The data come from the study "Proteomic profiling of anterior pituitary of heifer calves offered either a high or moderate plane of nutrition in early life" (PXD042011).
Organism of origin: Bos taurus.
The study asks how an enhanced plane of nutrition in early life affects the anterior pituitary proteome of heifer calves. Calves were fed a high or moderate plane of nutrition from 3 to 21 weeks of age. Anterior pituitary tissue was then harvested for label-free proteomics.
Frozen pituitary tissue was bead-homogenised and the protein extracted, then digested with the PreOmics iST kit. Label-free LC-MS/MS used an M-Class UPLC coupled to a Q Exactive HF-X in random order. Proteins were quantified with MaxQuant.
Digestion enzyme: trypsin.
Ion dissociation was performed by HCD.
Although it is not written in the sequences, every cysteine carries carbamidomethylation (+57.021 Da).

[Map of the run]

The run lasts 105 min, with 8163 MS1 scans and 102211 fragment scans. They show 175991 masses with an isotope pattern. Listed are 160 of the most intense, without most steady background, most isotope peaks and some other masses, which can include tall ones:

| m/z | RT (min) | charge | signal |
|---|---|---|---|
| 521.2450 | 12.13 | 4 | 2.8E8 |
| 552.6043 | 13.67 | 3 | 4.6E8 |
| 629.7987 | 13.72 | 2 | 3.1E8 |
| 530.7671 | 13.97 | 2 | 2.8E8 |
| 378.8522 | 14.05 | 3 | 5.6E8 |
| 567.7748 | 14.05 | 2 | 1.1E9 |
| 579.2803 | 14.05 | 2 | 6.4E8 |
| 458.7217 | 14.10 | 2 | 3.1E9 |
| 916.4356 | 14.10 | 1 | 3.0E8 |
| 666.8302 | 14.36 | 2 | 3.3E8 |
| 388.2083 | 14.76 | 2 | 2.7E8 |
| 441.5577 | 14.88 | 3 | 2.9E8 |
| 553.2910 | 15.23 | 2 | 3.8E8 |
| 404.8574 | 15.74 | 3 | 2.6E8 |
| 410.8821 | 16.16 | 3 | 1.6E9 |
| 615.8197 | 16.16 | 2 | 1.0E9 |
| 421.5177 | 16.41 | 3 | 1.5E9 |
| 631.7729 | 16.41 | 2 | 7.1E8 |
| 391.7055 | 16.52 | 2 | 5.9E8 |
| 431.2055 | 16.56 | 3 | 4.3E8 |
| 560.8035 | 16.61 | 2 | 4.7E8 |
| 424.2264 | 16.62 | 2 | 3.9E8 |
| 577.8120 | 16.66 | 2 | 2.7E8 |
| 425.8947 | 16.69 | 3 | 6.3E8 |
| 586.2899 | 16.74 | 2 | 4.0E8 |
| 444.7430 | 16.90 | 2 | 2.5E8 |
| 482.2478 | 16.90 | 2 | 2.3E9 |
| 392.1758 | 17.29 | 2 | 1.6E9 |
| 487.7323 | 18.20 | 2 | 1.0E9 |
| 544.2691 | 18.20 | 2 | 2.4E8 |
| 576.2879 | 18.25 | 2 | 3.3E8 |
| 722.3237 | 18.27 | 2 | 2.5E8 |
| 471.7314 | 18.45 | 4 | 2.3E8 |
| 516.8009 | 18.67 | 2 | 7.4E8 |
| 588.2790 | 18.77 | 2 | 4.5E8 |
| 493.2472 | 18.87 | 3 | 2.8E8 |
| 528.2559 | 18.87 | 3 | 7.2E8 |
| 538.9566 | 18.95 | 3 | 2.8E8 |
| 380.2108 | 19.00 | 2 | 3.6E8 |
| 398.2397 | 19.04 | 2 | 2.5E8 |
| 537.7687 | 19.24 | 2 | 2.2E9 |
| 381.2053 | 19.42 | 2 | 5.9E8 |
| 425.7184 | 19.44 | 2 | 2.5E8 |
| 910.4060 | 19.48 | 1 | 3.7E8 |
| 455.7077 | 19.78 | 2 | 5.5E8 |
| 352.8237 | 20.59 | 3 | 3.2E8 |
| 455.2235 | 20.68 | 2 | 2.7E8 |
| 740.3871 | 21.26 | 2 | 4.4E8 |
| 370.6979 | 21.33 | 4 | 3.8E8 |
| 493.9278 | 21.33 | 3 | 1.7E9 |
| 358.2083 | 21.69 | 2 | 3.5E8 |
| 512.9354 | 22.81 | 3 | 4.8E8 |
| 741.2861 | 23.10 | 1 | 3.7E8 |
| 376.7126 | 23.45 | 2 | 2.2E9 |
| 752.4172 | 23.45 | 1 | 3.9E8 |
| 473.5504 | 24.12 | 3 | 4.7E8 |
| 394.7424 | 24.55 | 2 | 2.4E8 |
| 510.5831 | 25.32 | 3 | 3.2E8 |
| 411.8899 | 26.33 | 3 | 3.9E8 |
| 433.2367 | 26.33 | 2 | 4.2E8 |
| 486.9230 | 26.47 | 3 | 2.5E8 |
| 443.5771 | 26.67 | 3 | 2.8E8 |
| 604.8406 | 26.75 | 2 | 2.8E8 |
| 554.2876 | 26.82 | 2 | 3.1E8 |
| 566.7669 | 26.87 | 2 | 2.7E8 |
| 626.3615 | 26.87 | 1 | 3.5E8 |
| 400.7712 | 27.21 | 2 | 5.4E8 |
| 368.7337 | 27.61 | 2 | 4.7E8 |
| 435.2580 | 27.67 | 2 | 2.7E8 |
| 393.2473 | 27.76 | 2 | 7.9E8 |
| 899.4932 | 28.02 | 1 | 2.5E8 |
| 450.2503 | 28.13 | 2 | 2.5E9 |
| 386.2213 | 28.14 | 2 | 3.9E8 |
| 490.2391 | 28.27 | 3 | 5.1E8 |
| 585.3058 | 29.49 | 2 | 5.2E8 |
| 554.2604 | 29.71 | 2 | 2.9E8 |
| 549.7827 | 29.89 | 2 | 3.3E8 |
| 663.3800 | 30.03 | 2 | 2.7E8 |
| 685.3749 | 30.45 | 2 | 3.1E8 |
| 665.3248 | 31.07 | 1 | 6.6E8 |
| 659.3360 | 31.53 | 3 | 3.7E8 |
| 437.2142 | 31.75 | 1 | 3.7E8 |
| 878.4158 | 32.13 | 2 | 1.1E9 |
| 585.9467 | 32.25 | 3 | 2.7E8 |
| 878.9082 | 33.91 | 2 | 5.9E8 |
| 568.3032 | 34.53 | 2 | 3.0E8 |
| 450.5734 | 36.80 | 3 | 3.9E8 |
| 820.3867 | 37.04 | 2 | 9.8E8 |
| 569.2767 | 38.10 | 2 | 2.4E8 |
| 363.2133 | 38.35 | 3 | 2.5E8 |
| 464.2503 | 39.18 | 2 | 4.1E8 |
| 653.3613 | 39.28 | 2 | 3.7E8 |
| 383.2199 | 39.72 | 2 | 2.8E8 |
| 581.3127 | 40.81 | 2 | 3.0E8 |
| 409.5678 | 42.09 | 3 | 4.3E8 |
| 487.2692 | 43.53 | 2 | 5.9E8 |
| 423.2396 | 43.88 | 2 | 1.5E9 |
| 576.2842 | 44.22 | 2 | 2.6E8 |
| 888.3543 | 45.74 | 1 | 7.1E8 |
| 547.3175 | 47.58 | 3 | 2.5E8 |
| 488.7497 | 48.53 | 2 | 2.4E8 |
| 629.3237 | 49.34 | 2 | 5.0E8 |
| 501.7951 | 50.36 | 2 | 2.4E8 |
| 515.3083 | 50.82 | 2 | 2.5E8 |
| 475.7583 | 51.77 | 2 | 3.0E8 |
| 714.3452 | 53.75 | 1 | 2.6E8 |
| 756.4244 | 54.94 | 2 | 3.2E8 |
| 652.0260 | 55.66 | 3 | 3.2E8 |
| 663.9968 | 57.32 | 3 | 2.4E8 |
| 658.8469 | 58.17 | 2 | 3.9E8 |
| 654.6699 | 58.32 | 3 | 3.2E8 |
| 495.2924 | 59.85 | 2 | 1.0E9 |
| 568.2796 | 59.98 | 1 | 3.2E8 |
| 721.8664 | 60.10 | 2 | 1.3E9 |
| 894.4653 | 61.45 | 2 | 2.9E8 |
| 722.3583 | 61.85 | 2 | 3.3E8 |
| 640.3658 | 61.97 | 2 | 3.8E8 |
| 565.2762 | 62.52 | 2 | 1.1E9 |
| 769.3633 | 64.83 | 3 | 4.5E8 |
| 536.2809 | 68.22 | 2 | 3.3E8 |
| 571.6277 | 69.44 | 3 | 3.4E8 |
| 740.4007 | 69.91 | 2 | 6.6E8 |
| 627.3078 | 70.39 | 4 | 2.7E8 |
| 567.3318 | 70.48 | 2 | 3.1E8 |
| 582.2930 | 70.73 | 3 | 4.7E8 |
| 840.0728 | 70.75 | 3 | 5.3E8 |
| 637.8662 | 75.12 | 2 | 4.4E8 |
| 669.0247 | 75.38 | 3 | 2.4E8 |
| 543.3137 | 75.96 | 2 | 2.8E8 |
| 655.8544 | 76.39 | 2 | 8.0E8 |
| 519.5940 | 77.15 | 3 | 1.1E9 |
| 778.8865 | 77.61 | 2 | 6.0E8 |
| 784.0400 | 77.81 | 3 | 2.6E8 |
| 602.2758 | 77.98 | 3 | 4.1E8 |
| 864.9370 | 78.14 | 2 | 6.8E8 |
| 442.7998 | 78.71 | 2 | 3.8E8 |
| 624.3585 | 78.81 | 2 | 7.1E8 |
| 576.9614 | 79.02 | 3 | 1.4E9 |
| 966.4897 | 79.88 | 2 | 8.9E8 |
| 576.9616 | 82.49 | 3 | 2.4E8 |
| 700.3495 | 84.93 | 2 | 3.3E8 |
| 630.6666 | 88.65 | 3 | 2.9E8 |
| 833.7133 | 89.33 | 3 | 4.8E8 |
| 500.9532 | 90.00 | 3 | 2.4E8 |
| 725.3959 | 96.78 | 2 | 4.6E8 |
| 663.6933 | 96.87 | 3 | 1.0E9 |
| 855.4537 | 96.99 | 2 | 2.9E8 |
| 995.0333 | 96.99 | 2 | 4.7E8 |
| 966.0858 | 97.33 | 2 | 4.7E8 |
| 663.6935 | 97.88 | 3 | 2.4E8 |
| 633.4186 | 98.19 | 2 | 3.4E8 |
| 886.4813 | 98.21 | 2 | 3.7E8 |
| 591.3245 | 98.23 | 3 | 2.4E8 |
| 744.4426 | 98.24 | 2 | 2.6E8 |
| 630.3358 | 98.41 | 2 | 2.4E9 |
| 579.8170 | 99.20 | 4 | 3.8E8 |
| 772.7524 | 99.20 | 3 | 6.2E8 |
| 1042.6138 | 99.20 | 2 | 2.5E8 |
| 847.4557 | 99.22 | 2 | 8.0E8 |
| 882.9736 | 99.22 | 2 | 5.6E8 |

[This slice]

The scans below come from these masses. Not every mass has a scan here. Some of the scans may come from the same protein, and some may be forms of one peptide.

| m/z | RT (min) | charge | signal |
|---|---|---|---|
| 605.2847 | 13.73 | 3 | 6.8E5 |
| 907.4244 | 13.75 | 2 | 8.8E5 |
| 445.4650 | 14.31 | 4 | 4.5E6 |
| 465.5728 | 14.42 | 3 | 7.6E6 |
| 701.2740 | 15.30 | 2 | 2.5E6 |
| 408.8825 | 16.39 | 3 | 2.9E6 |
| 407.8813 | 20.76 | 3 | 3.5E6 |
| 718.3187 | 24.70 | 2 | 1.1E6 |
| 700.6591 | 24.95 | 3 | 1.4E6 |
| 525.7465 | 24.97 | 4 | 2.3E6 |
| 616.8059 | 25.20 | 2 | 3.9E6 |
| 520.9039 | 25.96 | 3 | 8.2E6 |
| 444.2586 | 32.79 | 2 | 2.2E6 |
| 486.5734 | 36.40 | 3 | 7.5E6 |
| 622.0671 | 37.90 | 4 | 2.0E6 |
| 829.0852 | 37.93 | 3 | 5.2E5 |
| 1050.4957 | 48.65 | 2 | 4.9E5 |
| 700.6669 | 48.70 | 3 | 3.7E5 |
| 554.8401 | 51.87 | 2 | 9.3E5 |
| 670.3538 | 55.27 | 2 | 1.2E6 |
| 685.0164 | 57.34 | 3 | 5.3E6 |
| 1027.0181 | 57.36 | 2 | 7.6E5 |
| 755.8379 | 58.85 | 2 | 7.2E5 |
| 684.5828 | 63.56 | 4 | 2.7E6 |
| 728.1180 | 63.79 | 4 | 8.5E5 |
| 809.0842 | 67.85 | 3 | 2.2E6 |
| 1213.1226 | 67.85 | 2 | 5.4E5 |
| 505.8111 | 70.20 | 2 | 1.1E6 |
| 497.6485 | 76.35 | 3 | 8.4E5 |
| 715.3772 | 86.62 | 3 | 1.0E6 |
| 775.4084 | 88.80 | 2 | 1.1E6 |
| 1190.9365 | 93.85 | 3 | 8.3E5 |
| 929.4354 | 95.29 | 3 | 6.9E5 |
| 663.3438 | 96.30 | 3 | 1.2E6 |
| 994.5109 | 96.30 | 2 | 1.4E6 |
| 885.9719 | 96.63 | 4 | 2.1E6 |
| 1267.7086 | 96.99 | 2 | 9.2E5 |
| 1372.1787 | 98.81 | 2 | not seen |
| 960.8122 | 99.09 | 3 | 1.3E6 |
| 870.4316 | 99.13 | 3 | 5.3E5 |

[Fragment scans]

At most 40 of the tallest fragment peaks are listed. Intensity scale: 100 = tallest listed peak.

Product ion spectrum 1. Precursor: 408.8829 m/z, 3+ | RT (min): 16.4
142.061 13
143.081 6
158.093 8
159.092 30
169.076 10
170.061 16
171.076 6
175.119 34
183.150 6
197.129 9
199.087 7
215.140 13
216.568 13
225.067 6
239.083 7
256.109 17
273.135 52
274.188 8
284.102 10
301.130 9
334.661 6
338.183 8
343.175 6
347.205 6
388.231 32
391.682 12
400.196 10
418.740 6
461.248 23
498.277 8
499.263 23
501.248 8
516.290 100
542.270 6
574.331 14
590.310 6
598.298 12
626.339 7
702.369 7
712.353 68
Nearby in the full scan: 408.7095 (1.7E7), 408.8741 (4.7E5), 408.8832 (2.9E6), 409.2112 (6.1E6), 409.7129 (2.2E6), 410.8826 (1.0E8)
Matched peaks: 175.12 = y1 +R, 626.34 = y6, 418.74 = y8^2 +PL, 158.09 = y1-17, 171.08 = b2-18
Likeliest peptide: STAEPLGHVSAR, 90%

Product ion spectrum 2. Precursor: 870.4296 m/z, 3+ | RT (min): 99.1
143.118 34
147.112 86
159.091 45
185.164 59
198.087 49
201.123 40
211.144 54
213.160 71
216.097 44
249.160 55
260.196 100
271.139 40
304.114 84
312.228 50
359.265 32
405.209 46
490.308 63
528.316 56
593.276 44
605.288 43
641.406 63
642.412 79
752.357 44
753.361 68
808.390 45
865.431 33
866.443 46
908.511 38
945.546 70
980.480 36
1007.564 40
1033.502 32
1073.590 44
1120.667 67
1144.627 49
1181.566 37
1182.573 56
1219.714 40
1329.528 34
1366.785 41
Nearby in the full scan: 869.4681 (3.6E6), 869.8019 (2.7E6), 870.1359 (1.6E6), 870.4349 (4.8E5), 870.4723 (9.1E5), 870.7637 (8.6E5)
Matched peaks: 147.11 = y1 +K, 260.20 = y2 +L, 359.27 = y3 +V, 490.31 = y4 +M, 945.55 = y8, 1073.59 = y9 +Q, 1144.63 = y10 +A, 216.10 = b3 +GSA, 198.09 = b3-18
Likeliest peptide: GSAMQASPLMFTDQAQQDVIMVLK, 90%
Probable co-eluting peptide: IPIGFIPLGQTSSLSQTLFAESGNK/3 at m/z 869.13, with 211.14 = b2, 405.21 = y4, 528.32 = b5, 605.29 = y6, 641.41 = b6, 752.36 = y7

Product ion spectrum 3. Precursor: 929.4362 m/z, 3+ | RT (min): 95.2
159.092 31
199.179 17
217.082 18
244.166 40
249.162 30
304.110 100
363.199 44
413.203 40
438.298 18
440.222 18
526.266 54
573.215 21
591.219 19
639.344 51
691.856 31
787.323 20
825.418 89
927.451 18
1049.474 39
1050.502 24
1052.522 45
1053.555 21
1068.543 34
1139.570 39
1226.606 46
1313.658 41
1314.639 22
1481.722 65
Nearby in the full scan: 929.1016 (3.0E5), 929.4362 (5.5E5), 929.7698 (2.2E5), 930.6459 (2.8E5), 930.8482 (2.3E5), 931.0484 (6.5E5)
Matched peaks: 363.20 = y3 +TSR, 526.27 = y4 +Y, 639.34 = y5 +L, 825.42 = y6 +W, 1139.57 = y9 +SNL, 1226.61 = y10 +S, 1313.66 = y11 +S, 1481.72 = y13 +PA, 591.22 = b7, 573.22 = b7-18, 159.09 = imm. W
Likeliest peptide: GSSGACAPVGWLCPASSSNLWLYTSR with an M+2 precursor, 90%

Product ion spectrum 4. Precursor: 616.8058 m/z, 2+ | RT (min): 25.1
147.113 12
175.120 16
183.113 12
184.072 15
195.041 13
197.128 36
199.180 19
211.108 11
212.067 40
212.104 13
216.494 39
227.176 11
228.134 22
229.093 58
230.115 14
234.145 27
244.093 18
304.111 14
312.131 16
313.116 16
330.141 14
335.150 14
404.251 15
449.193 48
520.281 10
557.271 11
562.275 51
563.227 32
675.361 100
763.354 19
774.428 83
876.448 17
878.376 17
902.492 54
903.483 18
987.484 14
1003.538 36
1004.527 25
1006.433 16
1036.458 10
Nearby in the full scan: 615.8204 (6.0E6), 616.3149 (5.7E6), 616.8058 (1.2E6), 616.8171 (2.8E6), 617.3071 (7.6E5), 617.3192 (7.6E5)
Matched peaks: 175.12 = y1 +R, 335.15 = y2 +C, 449.19 = y3 +N, 563.23 = y5 +GG, 763.35 = y7 +SL, 878.38 = y8 +D, 1006.43 = y9 +Q, 227.18 = b2 +IL, 199.18 = a2
Likeliest peptide: ILQDSLGGNCR, 99%

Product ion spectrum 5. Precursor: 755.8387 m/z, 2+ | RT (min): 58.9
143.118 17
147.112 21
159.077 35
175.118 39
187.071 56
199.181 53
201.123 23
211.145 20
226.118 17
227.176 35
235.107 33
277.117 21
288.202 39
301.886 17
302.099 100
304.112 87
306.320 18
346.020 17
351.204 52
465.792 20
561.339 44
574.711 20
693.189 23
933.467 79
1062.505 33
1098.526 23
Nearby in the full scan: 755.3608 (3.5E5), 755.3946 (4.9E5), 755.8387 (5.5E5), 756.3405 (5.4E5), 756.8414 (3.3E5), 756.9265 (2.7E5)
Matched peaks: 147.11 = y1 +K, 351.20 = y3 +FG, 561.34 = y5 +PI, 933.47 = y9, 1062.51 = y10 +E, 187.07 = b2 +DA, 302.10 = b3 +D, 159.08 = a2, 211.15 = internal-PI, 277.12 = internal-FE
Likeliest peptide: DADFEGADEPIFGK, 99%

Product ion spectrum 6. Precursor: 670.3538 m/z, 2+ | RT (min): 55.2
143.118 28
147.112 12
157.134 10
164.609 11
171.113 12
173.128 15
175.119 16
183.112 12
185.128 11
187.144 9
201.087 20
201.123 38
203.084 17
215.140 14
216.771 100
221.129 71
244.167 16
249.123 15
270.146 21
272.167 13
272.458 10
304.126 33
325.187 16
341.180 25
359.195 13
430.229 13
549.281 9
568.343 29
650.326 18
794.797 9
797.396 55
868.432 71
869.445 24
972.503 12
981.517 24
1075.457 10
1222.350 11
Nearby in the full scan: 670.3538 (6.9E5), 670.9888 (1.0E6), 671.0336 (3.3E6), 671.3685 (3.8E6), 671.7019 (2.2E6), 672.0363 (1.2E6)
Matched peaks: 175.12 = y1 +R, 549.28 = y4 +YNP, 650.33 = y5 +T, 797.40 = y6 +F, 868.43 = y7 +A, 981.52 = y8 +I, 201.12 = b2 +LS, 359.20 = b4 +SA, 183.11 = b2-18, 270.15 = b3-18, 341.18 = b4-18, 173.13 = a2
Likeliest peptide: LSSAIAFTYNPR, 99%

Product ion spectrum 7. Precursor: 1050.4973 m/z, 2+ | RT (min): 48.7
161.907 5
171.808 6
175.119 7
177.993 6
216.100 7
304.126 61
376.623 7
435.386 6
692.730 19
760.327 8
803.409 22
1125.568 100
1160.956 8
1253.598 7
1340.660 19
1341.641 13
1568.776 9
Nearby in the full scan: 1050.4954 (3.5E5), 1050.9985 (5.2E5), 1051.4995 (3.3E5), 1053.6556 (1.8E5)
Matched peaks: 175.12 = y1 +R, 803.41 = y7, 1125.57 = y10 +PPQ, 1340.66 = y12 +SQ, 1568.78 = y14 +EV, 760.33 = b7, 216.10 = internal-NT
Likeliest peptide: ANTNMEVSQPPQPALEMSR, 90%

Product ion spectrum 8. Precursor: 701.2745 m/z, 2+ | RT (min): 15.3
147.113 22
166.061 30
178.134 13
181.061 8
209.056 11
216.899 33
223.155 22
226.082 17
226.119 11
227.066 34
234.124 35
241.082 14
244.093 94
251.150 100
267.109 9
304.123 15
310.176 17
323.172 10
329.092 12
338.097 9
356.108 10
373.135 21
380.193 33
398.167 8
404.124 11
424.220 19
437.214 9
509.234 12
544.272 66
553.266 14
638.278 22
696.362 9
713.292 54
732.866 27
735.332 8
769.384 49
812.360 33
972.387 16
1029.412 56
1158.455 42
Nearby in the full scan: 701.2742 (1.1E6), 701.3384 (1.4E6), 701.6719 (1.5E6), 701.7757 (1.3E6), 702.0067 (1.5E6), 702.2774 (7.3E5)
Matched peaks: 147.11 = y1 +K, 310.18 = y2 +Y, 424.22 = y3 +N, 553.27 = y4 +E, 713.29 = y5 +C, 812.36 = y6 +V, 972.39 = y7 +C, 1029.41 = y8 +G, 1158.46 = y9 +E, 244.09 = b2 +DQ, 373.14 = b3 +E, 398.17 = y6-17^2, 226.08 = b2-18, 227.07 = b2-17, 356.11 = b3-17, 404.12 = internal-CEN
Likeliest peptide: DQEGCVCENYK, 99%

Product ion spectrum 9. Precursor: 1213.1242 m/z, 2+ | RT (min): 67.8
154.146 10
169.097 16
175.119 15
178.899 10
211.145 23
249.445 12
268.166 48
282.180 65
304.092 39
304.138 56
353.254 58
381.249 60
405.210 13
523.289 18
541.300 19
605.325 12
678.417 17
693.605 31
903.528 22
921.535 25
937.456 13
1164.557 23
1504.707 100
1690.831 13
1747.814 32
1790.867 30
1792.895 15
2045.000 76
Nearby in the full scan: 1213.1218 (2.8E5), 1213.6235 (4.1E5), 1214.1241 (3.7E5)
Matched peaks: 175.12 = y1 +R, 405.21 = y3 +TE, 605.33 = y5 +SI, 1164.56 = y10, 1504.71 = y13 +PQD, 1690.83 = y15 +SV, 1747.81 = y16 +G, 2045.00 = y19 +PTV, 211.15 = b2 +LP, 282.18 = b3 +A, 381.25 = b4 +V, 678.42 = b7 +PTV, 921.54 = b10 +GSV, 903.53 = b10-18, 353.25 = a4, 169.10 = internal-PA, 268.17 = internal-PAV, 541.30 = internal-PTVGSV
Likeliest peptide: LPAVPTVGSVPQDQVSNMSITER, 99%

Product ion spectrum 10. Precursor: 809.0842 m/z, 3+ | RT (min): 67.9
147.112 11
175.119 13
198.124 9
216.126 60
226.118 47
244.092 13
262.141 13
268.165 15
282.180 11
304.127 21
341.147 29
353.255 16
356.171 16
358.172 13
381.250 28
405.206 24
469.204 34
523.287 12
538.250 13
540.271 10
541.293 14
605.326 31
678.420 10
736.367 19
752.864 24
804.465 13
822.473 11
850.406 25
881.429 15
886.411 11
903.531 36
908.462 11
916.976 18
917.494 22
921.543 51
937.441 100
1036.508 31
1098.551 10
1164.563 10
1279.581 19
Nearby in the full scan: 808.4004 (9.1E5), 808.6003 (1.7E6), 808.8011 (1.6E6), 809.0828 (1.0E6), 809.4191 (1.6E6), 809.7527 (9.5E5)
Same neutral mass as scan 9, in a different charge state and at about the same time. Recurring here: that scan's b3, b4, b7, b10, y1, y3, y5 and y10.
Matched peaks: 175.12 = y1 +R, 405.21 = y3 +TE, 605.33 = y5 +SI, 736.37 = y6 +M, 850.41 = y7 +N, 937.44 = y8 +S, 1036.51 = y9 +V, 1164.56 = y10 +Q, 1279.58 = y11 +D, 752.86 = y13^2 +PQ, 282.18 = b3 +LPA, 381.25 = b4 +V, 678.42 = b7 +PTV, 822.47 = b9 +GS, 921.54 = b10 +V, 804.47 = b9-18, 903.53 = b10-18, 353.26 = a4, 198.12 = internal-PQ-28, 226.12 = internal-PQ, 244.09 = internal-QD, 268.17 = internal-PAV, 341.15 = internal-PQD, 469.20 = internal-PQDQ
Likeliest peptide: LPAVPTVGSVPQDQVSNMSITER, 99%
Probable co-eluting peptide: FAHTNVESLVNKYDDDGEGITLFRPSHLTNKFEDK/5 at m/z 808.20, with 147.11 = y1, 262.14 = y2, 356.17 = b3, 538.25 = y4, 886.41 = b8, 1098.55 = b10

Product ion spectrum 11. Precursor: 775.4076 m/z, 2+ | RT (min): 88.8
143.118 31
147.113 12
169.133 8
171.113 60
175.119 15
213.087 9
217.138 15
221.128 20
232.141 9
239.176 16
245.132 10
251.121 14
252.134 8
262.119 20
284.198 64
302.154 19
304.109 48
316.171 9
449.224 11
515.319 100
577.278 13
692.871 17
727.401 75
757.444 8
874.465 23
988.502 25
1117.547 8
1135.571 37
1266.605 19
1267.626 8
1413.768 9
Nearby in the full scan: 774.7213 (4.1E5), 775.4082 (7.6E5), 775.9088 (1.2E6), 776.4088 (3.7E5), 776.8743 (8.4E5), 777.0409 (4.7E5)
Matched peaks: 147.11 = y1 +K, 515.32 = y5, 727.40 = y7 +PD, 874.47 = y8 +F, 988.50 = y9 +N, 1135.57 = y10 +F, 1266.61 = y11 +M, 171.11 = b2 +VA, 284.20 = b3 +I, 143.12 = a2, 213.09 = internal-PD, 217.14 = internal-IM-28, 245.13 = internal-IM, 262.12 = internal-FN, 316.17 = internal-AIM
Likeliest peptide: VAIMFNFPDPATVK, 99%

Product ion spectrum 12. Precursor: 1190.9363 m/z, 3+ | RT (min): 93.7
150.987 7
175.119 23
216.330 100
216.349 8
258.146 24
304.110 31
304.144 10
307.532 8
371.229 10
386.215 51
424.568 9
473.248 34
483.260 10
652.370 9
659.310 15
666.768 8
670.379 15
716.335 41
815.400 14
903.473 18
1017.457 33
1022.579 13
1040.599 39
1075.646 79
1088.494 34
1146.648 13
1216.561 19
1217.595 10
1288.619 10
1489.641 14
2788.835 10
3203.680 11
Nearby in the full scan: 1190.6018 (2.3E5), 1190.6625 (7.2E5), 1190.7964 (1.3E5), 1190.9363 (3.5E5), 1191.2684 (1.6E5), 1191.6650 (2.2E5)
Matched peaks: 175.12 = y1 +R, 386.22 = y4 +PGG, 473.25 = y5 +S, 659.31 = y7 +GE, 716.34 = y8 +G, 815.40 = y9 +V, 1017.46 = y11 +SD, 1088.49 = y12 +A, 1216.56 = y13 +Q, 1489.64 = y16 +DSA, 258.15 = b3 +SAV, 371.23 = b4 +L, 1040.60 = b11, 1022.58 = b11-18, 483.26 = internal-PTNAV
Likeliest peptide: SAVLPSTLTGIPTNAVSVVSSVDSAQASDVGGESPGGR with an M+1 precursor, 90%

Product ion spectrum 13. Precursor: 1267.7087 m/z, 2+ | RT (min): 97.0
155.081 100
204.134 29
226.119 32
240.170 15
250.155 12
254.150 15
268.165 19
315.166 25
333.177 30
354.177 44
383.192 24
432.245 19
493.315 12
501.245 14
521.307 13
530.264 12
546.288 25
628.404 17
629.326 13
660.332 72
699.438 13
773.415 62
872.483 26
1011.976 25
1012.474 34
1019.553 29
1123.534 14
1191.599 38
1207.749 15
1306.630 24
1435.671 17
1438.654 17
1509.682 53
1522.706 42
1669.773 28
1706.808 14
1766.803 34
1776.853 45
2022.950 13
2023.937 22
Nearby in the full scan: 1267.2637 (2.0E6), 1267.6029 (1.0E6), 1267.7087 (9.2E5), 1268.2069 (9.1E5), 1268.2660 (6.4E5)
Matched peaks: 628.40 = y6, 699.44 = y7 +A, 1207.75 = y12
Likeliest peptide: DLENLTGPVSLSTPAQLVAPSVVVK, 60%
Probable co-eluting peptide: GPLPGVEFVLEHDGEEAPQQFSEDGDFVINNVEGK/3 at m/z 1266.93, with 155.08 = b2, 204.13 = y2, 268.17 = b3, 333.18 = y3, 432.25 = y4, 521.31 = b6, 546.29 = y5, 660.33 = y6, 773.42 = y7, 872.48 = y8, 1019.55 = y9, 1191.60 = y11, 1306.63 = y12, 1435.67 = y13, 1522.71 = y14, 1669.77 = y15, 1776.85 = b17, 2022.95 = y18

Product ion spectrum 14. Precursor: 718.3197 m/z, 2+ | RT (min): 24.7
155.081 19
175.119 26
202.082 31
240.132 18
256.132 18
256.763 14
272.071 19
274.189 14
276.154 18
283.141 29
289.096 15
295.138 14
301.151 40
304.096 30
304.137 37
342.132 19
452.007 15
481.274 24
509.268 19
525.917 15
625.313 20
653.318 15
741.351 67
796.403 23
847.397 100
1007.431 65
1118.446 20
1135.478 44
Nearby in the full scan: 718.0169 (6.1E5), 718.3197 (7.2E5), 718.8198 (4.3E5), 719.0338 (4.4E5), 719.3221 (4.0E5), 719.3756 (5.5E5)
Matched peaks: 175.12 = y1 +R, 274.19 = y2 +V, 847.40 = y7, 1007.43 = y8 +C, 1135.48 = y9 +Q, 202.08 = b2 +NS, 301.15 = b3 +V, 283.14 = b3-18, 289.10 = internal-QC
Likeliest peptide: NSVQCPESMEVR, 99%

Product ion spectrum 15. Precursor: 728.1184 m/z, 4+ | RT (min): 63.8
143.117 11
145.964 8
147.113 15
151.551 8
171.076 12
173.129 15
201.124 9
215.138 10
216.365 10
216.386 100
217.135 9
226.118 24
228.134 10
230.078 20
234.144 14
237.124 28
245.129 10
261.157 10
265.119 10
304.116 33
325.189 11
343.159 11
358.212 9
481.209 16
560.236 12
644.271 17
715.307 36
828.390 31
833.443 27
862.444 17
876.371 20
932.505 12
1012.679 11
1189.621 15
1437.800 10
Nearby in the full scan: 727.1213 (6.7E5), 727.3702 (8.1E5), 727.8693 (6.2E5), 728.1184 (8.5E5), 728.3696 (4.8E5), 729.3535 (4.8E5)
Matched peaks: 147.11 = y1 +K, 234.14 = y2 +S, 481.21 = y4 +CS, 644.27 = y5 +Y, 715.31 = y6 +A, 828.39 = y7 +L, 560.24 = b5, 862.44 = b18^2, 358.21 = internal-PFL
Likeliest peptide: NNHGHIVTVASAAGHTGVPFLLAYCSSK with an M+1 precursor, 90%

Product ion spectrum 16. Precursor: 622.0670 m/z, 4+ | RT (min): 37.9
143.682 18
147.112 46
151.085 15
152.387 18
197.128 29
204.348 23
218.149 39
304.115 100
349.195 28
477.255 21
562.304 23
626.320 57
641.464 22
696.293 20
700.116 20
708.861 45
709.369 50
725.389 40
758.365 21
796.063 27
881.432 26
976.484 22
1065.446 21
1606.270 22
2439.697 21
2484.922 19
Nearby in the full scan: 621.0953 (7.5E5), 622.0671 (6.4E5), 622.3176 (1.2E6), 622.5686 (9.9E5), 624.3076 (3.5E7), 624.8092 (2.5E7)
Matched peaks: 147.11 = y1 +K, 218.15 = y2 +A, 349.20 = y3 +M, 477.26 = y4 +Q, 976.48 = y9, 708.86 = y13^2, 796.06 = y22^3, 197.13 = b2 +VP, 626.32 = b6, 725.39 = b7 +V, 709.37 = y13^2 M+1
Likeliest peptide: VPGRDTVTQDNGIRPSSLDQMAK, 90%

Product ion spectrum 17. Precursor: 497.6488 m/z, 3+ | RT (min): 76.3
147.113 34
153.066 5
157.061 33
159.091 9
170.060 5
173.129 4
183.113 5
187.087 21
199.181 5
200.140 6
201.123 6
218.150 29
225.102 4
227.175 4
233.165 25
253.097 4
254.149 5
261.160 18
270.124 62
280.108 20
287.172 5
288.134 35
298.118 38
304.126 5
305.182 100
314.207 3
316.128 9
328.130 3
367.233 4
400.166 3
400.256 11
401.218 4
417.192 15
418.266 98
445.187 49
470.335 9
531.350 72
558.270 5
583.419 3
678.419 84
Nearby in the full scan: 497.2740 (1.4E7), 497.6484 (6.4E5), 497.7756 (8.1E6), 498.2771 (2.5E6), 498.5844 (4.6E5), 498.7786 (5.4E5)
Matched peaks: 147.11 = y1 +K, 470.34 = y4 +PLL, 583.42 = y5 +L
Likeliest peptide: KLPQVENVLPLLK, 90%
Probable co-eluting peptide: EWFLLSAK/2 at m/z 497.27, with 218.15 = y2, 305.18 = y3, 316.13 = b2, 418.27 = y4, 531.35 = y5, 678.42 = y6

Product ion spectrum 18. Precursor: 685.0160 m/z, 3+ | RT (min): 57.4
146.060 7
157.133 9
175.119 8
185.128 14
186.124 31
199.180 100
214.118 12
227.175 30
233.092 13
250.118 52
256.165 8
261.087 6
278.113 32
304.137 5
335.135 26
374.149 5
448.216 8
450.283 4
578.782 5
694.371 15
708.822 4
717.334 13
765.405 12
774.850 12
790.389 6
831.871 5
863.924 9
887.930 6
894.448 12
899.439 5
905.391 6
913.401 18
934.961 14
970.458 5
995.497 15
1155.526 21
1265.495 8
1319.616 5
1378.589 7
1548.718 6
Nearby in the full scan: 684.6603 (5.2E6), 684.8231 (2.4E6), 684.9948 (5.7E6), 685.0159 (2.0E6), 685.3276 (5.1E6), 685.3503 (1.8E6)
Matched peaks: 175.12 = y1 +R, 790.39 = y13^2, 863.92 = y14^2 +F, 899.44 = y15^2 +A, 934.96 = y16^2 +A, 185.13 = b2 +LA, 256.17 = b3 +A, 157.13 = a2
Likeliest peptide: LAAAFAISREEQDEYALR, 90%
Probable co-eluting peptide: NVCTEAGMFAIR/2 at m/z 684.82, with 214.12 = b2, 374.15 = b3, 694.37 = y6, 765.41 = y7, 894.45 = y8, 995.50 = y9, 1155.53 = y10

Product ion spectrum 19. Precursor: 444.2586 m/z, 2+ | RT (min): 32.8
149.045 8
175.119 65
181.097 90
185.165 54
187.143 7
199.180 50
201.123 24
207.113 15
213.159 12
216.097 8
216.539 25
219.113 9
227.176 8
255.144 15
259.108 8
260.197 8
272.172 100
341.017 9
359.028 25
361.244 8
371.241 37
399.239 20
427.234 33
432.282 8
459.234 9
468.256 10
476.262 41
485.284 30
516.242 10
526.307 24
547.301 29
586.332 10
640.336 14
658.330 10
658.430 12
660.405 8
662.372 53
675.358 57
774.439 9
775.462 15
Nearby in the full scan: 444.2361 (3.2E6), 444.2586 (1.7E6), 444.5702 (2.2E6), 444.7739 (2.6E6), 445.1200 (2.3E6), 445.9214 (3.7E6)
Matched peaks: 175.12 = y1 +R, 476.26 = y4 +PGF, 547.30 = y5 +A, 675.36 = y6 +Q, 213.16 = b2 +LV, 459.23 = y4-17, 658.33 = y6-17, 185.17 = a2
Likeliest peptide: LVQAPGFR, 99%

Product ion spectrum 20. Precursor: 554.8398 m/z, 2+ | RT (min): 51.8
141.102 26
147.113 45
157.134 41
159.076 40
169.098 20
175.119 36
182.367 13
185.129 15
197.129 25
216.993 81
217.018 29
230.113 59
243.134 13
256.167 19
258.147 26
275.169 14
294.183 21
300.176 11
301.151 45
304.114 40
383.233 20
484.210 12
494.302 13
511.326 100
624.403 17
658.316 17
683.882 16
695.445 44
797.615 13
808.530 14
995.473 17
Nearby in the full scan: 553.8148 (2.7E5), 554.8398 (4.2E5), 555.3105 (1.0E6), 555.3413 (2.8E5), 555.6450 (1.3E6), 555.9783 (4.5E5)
Matched peaks: 147.11 = y1 +K, 511.33 = y5, 624.40 = y6 +L, 695.45 = y7 +A, 808.53 = y8 +I, 159.08 = b2 +SA, 230.11 = b3 +A, 301.15 = b4 +A, 494.30 = y5-17, 157.13 = internal-AI-28, 185.13 = internal-AI, 197.13 = internal-PV, 256.17 = internal-AAI, 294.18 = internal-PPV
Likeliest peptide: SAAAIALPPVAK, 99%

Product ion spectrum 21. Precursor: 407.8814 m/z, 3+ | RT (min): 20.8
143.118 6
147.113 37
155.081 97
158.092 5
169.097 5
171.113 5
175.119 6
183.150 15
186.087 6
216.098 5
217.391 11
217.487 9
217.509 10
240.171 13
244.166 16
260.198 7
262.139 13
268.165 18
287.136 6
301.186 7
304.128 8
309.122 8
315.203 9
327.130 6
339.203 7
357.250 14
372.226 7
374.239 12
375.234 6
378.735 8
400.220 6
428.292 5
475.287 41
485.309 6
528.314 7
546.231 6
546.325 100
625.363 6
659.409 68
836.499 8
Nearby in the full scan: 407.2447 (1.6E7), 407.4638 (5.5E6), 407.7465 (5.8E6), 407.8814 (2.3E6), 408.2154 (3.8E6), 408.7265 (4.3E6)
Matched peaks: 147.11 = y1 +K, 244.17 = y2 +P, 315.20 = y3 +A, 428.29 = y4 +I
Likeliest peptide: KCGETAFIAPK, 90%

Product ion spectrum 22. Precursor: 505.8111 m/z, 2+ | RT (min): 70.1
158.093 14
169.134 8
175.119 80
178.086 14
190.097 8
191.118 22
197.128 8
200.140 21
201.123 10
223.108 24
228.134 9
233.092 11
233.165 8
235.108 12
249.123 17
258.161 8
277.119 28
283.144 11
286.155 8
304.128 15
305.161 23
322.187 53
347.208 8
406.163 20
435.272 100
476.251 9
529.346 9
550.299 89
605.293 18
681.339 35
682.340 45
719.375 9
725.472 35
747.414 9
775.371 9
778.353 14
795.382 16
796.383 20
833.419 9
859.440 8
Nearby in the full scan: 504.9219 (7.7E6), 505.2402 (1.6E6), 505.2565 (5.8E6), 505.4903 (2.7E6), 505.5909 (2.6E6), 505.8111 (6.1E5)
Matched peaks: 175.12 = y1 +R, 529.35 = y4 +IQI, 725.47 = y6 +PV, 286.16 = b2 +VW, 158.09 = y1-17, 258.16 = a2
Likeliest peptide: VWPVIQIR, 90%
Probable co-eluting peptide: AKFEELNMDLFR/3 at m/z 504.92, with 200.14 = b2, 322.19 = y2, 347.21 = b3, 435.27 = y3, 476.25 = b4, 550.30 = y4, 605.29 = b5, 681.34 = y5, 795.38 = y6

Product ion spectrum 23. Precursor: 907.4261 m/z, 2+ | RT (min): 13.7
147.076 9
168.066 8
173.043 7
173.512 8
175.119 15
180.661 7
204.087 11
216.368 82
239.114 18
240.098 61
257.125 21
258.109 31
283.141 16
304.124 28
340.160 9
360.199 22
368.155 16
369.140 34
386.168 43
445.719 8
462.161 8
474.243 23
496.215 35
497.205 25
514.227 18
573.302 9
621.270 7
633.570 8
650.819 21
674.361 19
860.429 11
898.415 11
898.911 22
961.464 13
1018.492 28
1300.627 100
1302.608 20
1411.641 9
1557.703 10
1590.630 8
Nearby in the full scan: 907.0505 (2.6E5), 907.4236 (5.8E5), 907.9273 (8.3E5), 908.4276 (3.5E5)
Matched peaks: 175.12 = y1 +R, 360.20 = y3 +GQ, 474.24 = y4 +N, 674.36 = y6 +TV, 860.43 = y8 +AD, 961.46 = y9 +T, 1018.49 = y10 +G, 1300.63 = y13 +PGQ, 650.82 = y13^2, 257.13 = b2 +QQ, 386.17 = b3 +E, 514.23 = b4 +Q, 239.11 = b2-18, 240.10 = b2-17, 368.16 = b3-18, 369.14 = b3-17, 496.22 = b4-18, 497.21 = b4-17, 898.42 = p-18^2, 898.91 = p-17^2, 258.11 = internal-QE, 283.14 = internal-QPG, 340.16 = internal-PGQG
Likeliest peptide: QQEQPGQGTADTVNGQR, 99%

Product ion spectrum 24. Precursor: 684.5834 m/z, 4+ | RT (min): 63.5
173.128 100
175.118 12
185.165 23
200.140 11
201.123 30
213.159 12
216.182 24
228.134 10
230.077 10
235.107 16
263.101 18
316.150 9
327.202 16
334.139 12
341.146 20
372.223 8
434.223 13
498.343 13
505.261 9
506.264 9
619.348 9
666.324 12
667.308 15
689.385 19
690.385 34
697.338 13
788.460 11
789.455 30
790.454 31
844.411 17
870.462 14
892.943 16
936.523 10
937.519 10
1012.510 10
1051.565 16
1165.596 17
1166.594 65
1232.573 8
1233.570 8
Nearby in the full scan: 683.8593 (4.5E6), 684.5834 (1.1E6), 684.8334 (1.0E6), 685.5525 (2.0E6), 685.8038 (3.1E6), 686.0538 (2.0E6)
Matched peaks: 505.26 = y12^3, 844.41 = y14^2 +SS, 892.94 = y15^2 +P, 1012.51 = y18^2 +PAA
Likeliest peptide: GGPAGSMGPPAAPSSFRPEDELEHLTK, 60%

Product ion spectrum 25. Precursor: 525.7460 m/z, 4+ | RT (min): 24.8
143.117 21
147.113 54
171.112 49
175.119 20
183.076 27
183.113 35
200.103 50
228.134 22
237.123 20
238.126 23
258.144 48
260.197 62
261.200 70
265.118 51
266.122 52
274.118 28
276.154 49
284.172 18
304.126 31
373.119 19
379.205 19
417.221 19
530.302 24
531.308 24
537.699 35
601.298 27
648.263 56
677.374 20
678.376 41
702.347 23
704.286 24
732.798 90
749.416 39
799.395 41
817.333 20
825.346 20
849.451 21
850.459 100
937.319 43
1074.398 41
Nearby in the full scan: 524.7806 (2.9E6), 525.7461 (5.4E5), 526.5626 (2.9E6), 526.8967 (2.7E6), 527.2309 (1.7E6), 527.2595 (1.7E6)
Matched peaks: 147.11 = y1 +K, 284.17 = y2 +H, 601.30 = y5 +TSE, 702.35 = y6 +T, 799.40 = y7 +P, 228.13 = b2 +LN, 825.35 = b8
Likeliest peptide: LNSDSHGNIFESPTTSEHK, 90%

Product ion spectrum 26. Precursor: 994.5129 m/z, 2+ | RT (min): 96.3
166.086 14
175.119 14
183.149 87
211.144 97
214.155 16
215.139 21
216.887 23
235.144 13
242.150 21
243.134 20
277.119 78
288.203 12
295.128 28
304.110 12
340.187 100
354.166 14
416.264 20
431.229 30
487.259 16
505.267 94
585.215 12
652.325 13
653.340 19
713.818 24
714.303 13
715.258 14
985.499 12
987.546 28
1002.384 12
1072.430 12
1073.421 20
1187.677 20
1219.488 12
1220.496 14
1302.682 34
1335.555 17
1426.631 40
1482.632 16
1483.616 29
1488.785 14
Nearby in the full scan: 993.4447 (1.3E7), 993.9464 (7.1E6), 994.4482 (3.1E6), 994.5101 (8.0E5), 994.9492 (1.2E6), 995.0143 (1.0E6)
Matched peaks: 175.12 = y1 +R, 288.20 = y2 +L, 416.26 = y3 +Q, 987.55 = y8, 1187.68 = y10 +SL, 1302.68 = y11 +D, 1488.79 = y13 +SV, 242.15 = b2 +QL, 354.17 = b3-17, 214.16 = a2, 985.50 = p-18^2
Likeliest peptide: QLEESVDSLTEELVQLR, 99%

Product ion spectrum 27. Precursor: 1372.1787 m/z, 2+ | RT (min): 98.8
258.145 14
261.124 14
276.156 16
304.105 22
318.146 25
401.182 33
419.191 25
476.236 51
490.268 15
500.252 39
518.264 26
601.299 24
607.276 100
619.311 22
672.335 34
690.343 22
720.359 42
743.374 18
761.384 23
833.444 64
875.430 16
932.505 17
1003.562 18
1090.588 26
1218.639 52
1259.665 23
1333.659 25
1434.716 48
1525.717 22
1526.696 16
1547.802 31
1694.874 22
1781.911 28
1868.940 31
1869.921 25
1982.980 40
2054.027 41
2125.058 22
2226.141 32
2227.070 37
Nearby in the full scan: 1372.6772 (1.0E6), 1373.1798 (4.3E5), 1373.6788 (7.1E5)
Matched peaks: 276.16 = y2 +EK, 476.24 = y4 +AE, 607.28 = y5 +M, 720.36 = y6 +I, 833.44 = y7 +L, 932.51 = y8 +V, 1003.56 = y9 +A, 1090.59 = y10 +S, 1218.64 = y12 +GA, 1333.66 = y13 +D, 1434.72 = y14 +T, 1547.80 = y15 +L, 1694.87 = y16 +F, 1781.91 = y17 +S, 1868.94 = y18 +S, 1982.98 = y19 +N, 2054.03 = y20 +A, 2125.06 = y21 +A, 261.12 = b2 +PY, 318.15 = b3 +G, 419.19 = b4 +T, 518.26 = b5 +V, 619.31 = b6 +T, 690.34 = b7 +A, 761.38 = b8 +A, 875.43 = b9 +N, 1525.72 = b15, 258.15 = y2-18, 401.18 = b4-18, 500.25 = b5-18, 601.30 = b6-18, 672.34 = b7-18, 743.37 = b8-18, 490.27 = a5
Likeliest peptide: PYGTVTAANSSFLTDGASAVLIMAEEK, 99%

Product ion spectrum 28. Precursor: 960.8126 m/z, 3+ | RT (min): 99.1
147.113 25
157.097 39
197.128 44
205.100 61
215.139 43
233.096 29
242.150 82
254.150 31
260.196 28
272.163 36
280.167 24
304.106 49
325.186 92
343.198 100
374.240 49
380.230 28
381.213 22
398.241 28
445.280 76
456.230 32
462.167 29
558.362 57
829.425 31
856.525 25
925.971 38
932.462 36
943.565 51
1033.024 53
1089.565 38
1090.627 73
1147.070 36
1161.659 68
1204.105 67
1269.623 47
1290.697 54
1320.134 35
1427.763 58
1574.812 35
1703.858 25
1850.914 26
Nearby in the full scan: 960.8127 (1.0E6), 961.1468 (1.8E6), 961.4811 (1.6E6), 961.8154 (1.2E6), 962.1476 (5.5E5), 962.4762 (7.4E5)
Matched peaks: 147.11 = y1 +K, 260.20 = y2 +L, 374.24 = y3 +N, 445.28 = y4 +A, 558.36 = y5 +L, 856.53 = y8 +GQI, 943.57 = y9 +S, 1090.63 = y10 +F, 1161.66 = y11 +A, 1290.70 = y12 +E, 1427.76 = y13 +H, 1574.81 = y14 +F, 1703.86 = y15 +E, 925.97 = y16^2 +F, 1033.02 = y18^2 +DV, 1089.57 = y19^2 +I, 1147.07 = y20^2 +D, 1204.11 = y21^2 +N, 1269.62 = y22^2 +M, 1320.13 = y23^2 +T, 242.15 = b3 +AGL, 343.20 = b4 +T, 325.19 = b4-18, 456.23 = b5-18, 197.13 = internal-LT-18, 205.10 = internal-TM-28, 215.14 = internal-LT, 233.10 = internal-TM, 254.15 = internal-GLT-18, 272.16 = internal-GLT, 462.17 = internal-TMND
Likeliest peptide: AGLTMNDIDVFEFHEAFSGQILANLK, 99%

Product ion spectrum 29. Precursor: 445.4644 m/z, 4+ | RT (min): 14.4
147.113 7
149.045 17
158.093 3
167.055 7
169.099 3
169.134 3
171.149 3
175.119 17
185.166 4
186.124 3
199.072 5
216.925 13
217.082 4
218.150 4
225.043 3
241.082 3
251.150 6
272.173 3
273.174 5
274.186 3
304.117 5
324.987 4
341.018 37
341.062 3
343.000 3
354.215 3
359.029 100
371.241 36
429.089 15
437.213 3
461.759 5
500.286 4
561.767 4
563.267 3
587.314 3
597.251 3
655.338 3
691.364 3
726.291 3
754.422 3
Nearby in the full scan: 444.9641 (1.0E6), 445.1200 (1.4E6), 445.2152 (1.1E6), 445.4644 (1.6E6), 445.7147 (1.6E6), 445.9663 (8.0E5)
Matched peaks: 175.12 = y1 +R, 274.19 = y2 +V, 371.24 = y3 +P, 186.12 = y3^2, 500.29 = y4 +E, 587.31 = y5 +S, 158.09 = y1-17, 354.22 = y3-17
Likeliest peptide: RTDKDSEISCSEPVR, 90%

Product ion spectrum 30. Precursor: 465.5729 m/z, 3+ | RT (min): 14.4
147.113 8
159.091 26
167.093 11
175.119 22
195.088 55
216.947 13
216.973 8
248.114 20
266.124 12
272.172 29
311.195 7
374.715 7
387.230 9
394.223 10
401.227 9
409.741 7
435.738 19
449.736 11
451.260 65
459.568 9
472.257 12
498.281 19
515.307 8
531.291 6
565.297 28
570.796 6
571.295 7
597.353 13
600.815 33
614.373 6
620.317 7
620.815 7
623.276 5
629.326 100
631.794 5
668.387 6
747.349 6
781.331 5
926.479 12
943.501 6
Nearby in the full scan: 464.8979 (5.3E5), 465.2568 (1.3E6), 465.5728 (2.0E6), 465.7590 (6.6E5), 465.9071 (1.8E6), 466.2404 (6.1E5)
Matched peaks: 175.12 = y1 +R, 272.17 = y2 +P, 515.31 = y4 +SR, 614.37 = y5 +V, 943.50 = y9, 472.26 = y9^2, 565.30 = y10^2 +W, 600.82 = y11^2 +A, 629.33 = y12^2 +G, 195.09 = b2 +HG, 266.12 = b3 +A, 781.33 = b8, 498.28 = y4-17, 597.35 = y5-17, 668.39 = y6-17, 926.48 = y9-17, 620.32 = y12-18^2, 620.82 = y12-17^2, 248.11 = b3-18, 167.09 = a2, 459.57 = p-18^3, 159.09 = imm. W
Likeliest peptide: HGAWGNSAVSRPR, 99%

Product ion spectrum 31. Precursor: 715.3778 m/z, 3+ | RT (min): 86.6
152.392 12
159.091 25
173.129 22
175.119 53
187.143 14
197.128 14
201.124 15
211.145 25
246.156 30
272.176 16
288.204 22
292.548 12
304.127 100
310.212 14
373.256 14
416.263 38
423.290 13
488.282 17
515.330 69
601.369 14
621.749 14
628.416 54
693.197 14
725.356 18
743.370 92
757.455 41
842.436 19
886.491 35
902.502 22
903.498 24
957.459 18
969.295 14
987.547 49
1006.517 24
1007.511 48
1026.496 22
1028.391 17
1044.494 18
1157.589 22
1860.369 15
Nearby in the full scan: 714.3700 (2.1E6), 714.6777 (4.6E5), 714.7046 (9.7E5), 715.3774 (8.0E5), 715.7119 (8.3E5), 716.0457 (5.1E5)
Against scan 26, this peptide measures about 156.10 Da heavier. Shared peaks include scan 26's y1, y2, y3 and y8.
Matched peaks: 175.12 = y1 +R, 288.20 = y2 +L, 416.26 = y3 +Q, 515.33 = y4 +V, 628.42 = y5 +L, 757.46 = y6 +E, 886.49 = y7 +E, 987.55 = y8 +T, 743.37 = b6, 842.44 = b7 +V, 957.46 = b8 +D, 1044.49 = b9 +S, 1157.59 = b10 +L, 725.36 = b6-18, 1026.50 = b9-18, 173.13 = internal-SL-28, 201.12 = internal-SL
Likeliest peptide: RQLEESVDSLTEELVQLR, 99%

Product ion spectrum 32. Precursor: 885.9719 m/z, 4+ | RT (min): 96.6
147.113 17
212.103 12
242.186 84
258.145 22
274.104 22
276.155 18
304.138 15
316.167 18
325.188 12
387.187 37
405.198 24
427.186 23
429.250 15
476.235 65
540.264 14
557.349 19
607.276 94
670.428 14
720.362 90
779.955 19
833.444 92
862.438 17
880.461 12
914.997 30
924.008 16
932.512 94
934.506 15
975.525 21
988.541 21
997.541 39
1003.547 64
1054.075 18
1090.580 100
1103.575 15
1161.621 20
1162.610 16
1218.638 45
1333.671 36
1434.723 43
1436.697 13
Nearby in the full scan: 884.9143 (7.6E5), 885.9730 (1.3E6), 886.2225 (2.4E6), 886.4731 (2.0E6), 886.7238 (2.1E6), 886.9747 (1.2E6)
Relative to scan 27, this peptide measures about 797.52 Da heavier. The peaks in common include that scan's y6, y7, y8, y9, y10, y12, y13 and y14.
Matched peaks: 147.11 = y1 +K, 276.16 = y2 +E, 405.20 = y3 +E, 476.24 = y4 +A, 607.28 = y5 +M, 304.14 = y5^2, 720.36 = y6 +I, 833.44 = y7 +L, 932.51 = y8 +V, 1003.55 = y9 +A, 1090.58 = y10 +S, 1161.62 = y11 +A, 1218.64 = y12 +G, 1333.67 = y13 +D, 1434.72 = y14 +T, 242.19 = b2 +LK, 557.35 = b5 +PAF, 670.43 = b6 +I, 779.96 = b15^2, 924.01 = b18^2 +NSS, 997.54 = b19^2 +F, 1054.08 = b20^2 +L, 258.15 = y2-18, 387.19 = y3-18, 915.00 = b18-18^2, 988.54 = b19-18^2, 274.10 = internal-TDG, 316.17 = internal-PAF, 429.25 = internal-PAFI
Likeliest peptide: LKPAFIKPYGTVTAANSSFLTDGASAVLIMAEEK, 99%

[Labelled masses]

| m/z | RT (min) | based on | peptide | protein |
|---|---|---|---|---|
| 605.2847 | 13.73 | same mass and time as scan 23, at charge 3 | QQEQPGQGTADTVNGQR | LRBA |
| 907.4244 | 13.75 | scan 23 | QQEQPGQGTADTVNGQR | LRBA |
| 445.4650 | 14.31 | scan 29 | RTDKDSEISCSEPVR | EPCAM |
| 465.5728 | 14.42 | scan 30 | HGAWGNSAVSRPR | LRBA |
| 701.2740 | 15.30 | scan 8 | DQEGCVCENYK | EPCAM |
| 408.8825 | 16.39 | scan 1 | STAEPLGHVSAR | LPP |
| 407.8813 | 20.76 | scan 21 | KCGETAFIAPK | PAICS |
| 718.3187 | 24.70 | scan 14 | NSVQCPESMEVR | LRBA |
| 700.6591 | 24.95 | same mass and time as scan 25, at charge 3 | LNSDSHGNIFESPTTSEHK | LRBA |
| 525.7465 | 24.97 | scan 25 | LNSDSHGNIFESPTTSEHK | LRBA |
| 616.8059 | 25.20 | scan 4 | ILQDSLGGNCR | KIF5B |
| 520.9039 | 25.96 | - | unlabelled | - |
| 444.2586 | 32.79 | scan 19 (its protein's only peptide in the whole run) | LVQAPGFR | CELSR2 (rests on one peptide) |
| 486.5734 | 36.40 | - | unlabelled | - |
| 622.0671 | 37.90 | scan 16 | VPGRDTVTQDNGIRPSSLDQMAK | HADHB |
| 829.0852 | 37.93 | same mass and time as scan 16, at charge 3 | VPGRDTVTQDNGIRPSSLDQMAK | HADHB |
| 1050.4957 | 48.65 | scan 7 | ANTNMEVSQPPQPALEMSR | LRBA |
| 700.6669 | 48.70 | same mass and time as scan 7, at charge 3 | ANTNMEVSQPPQPALEMSR | LRBA |
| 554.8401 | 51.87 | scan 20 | SAAAIALPPVAK | LRBA |
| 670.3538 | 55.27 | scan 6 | LSSAIAFTYNPR | LRBA |
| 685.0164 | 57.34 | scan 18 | LAAAFAISREEQDEYALR | HADHB |
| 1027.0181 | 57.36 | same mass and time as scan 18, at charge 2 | LAAAFAISREEQDEYALR | HADHB |
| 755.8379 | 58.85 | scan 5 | DADFEGADEPIFGK | MTREX |
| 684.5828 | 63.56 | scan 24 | GGPAGSMGPPAAPSSFRPEDELEHLTK (uncertain) | LPP, if the peptide is right |
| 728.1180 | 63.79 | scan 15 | NNHGHIVTVASAAGHTGVPFLLAYCSSK with an M+1 precursor | HSD17B11 |
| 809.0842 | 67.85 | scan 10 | LPAVPTVGSVPQDQVSNMSITER | LRBA |
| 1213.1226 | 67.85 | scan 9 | LPAVPTVGSVPQDQVSNMSITER | LRBA |
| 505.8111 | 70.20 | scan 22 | VWPVIQIR | CUL7 |
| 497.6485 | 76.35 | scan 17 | KLPQVENVLPLLK | MTREX |
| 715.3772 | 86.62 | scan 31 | RQLEESVDSLTEELVQLR | KIF5B |
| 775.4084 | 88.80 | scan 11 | VAIMFNFPDPATVK | LRBA |
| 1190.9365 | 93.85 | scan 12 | SAVLPSTLTGIPTNAVSVVSSVDSAQASDVGGESPGGR with an M+1 precursor | LRBA |
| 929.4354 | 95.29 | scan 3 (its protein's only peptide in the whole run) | GSSGACAPVGWLCPASSSNLWLYTSR with an M+2 precursor | CELSR2 (rests on one peptide) |
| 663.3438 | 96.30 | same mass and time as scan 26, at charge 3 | QLEESVDSLTEELVQLR | KIF5B |
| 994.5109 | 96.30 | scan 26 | QLEESVDSLTEELVQLR | KIF5B |
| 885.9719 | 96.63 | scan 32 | LKPAFIKPYGTVTAANSSFLTDGASAVLIMAEEK | HADHB |
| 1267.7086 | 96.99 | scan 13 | DLENLTGPVSLSTPAQLVAPSVVVK (uncertain) | LRBA, if the peptide is right |
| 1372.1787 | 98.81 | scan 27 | PYGTVTAANSSFLTDGASAVLIMAEEK | HADHB |
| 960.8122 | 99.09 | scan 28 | AGLTMNDIDVFEFHEAFSGQILANLK | HADHB |
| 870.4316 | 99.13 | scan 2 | GSAMQASPLMFTDQAQQDVIMVLK | a variant or close relative of LRBA |

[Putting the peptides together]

- Scans 2, 6, 7, 9, 10, 11, 12, 14, 20, 23, 25 and 30: 11 peptides of Lipopolysaccharide-responsive and beige-like anchor protein (LRBA, A0A3Q1MGD3) or of its close relatives. Scan 13 may belong here too.
- Scans 3 and 19: 2 peptides of Cadherin EGF LAG seven-pass G-type receptor 2 (CELSR2, G3MXZ5). These scans cover residues 43-68 and 147-154 of its 3013 residues.
- Scans 4, 26 and 31: 3 peptides of Kinesin-like protein (KIF5B, A0A3Q1MXL6). These scans cover residues 312-322 and 685-702 of its 990 residues.
- Scans 5 and 17: 2 peptides of RNA helicase (MTREX, A0AAF6DLQ5). These scans cover residues 63-76 and 435-447 of its 1069 residues.
- Scans 8 and 29: 2 peptides of Epithelial cell adhesion molecule (EPCAM, Q3T0L5). These scans cover residues 23-33 and 126-140 of its 314 residues.
- Scans 16, 18, 27, 28 and 32: 5 peptides of Trifunctional enzyme subunit beta, mitochondrial (HADHB, O46629). These scans cover residues 231-248, 270-326 and 367-392 of its 475 residues.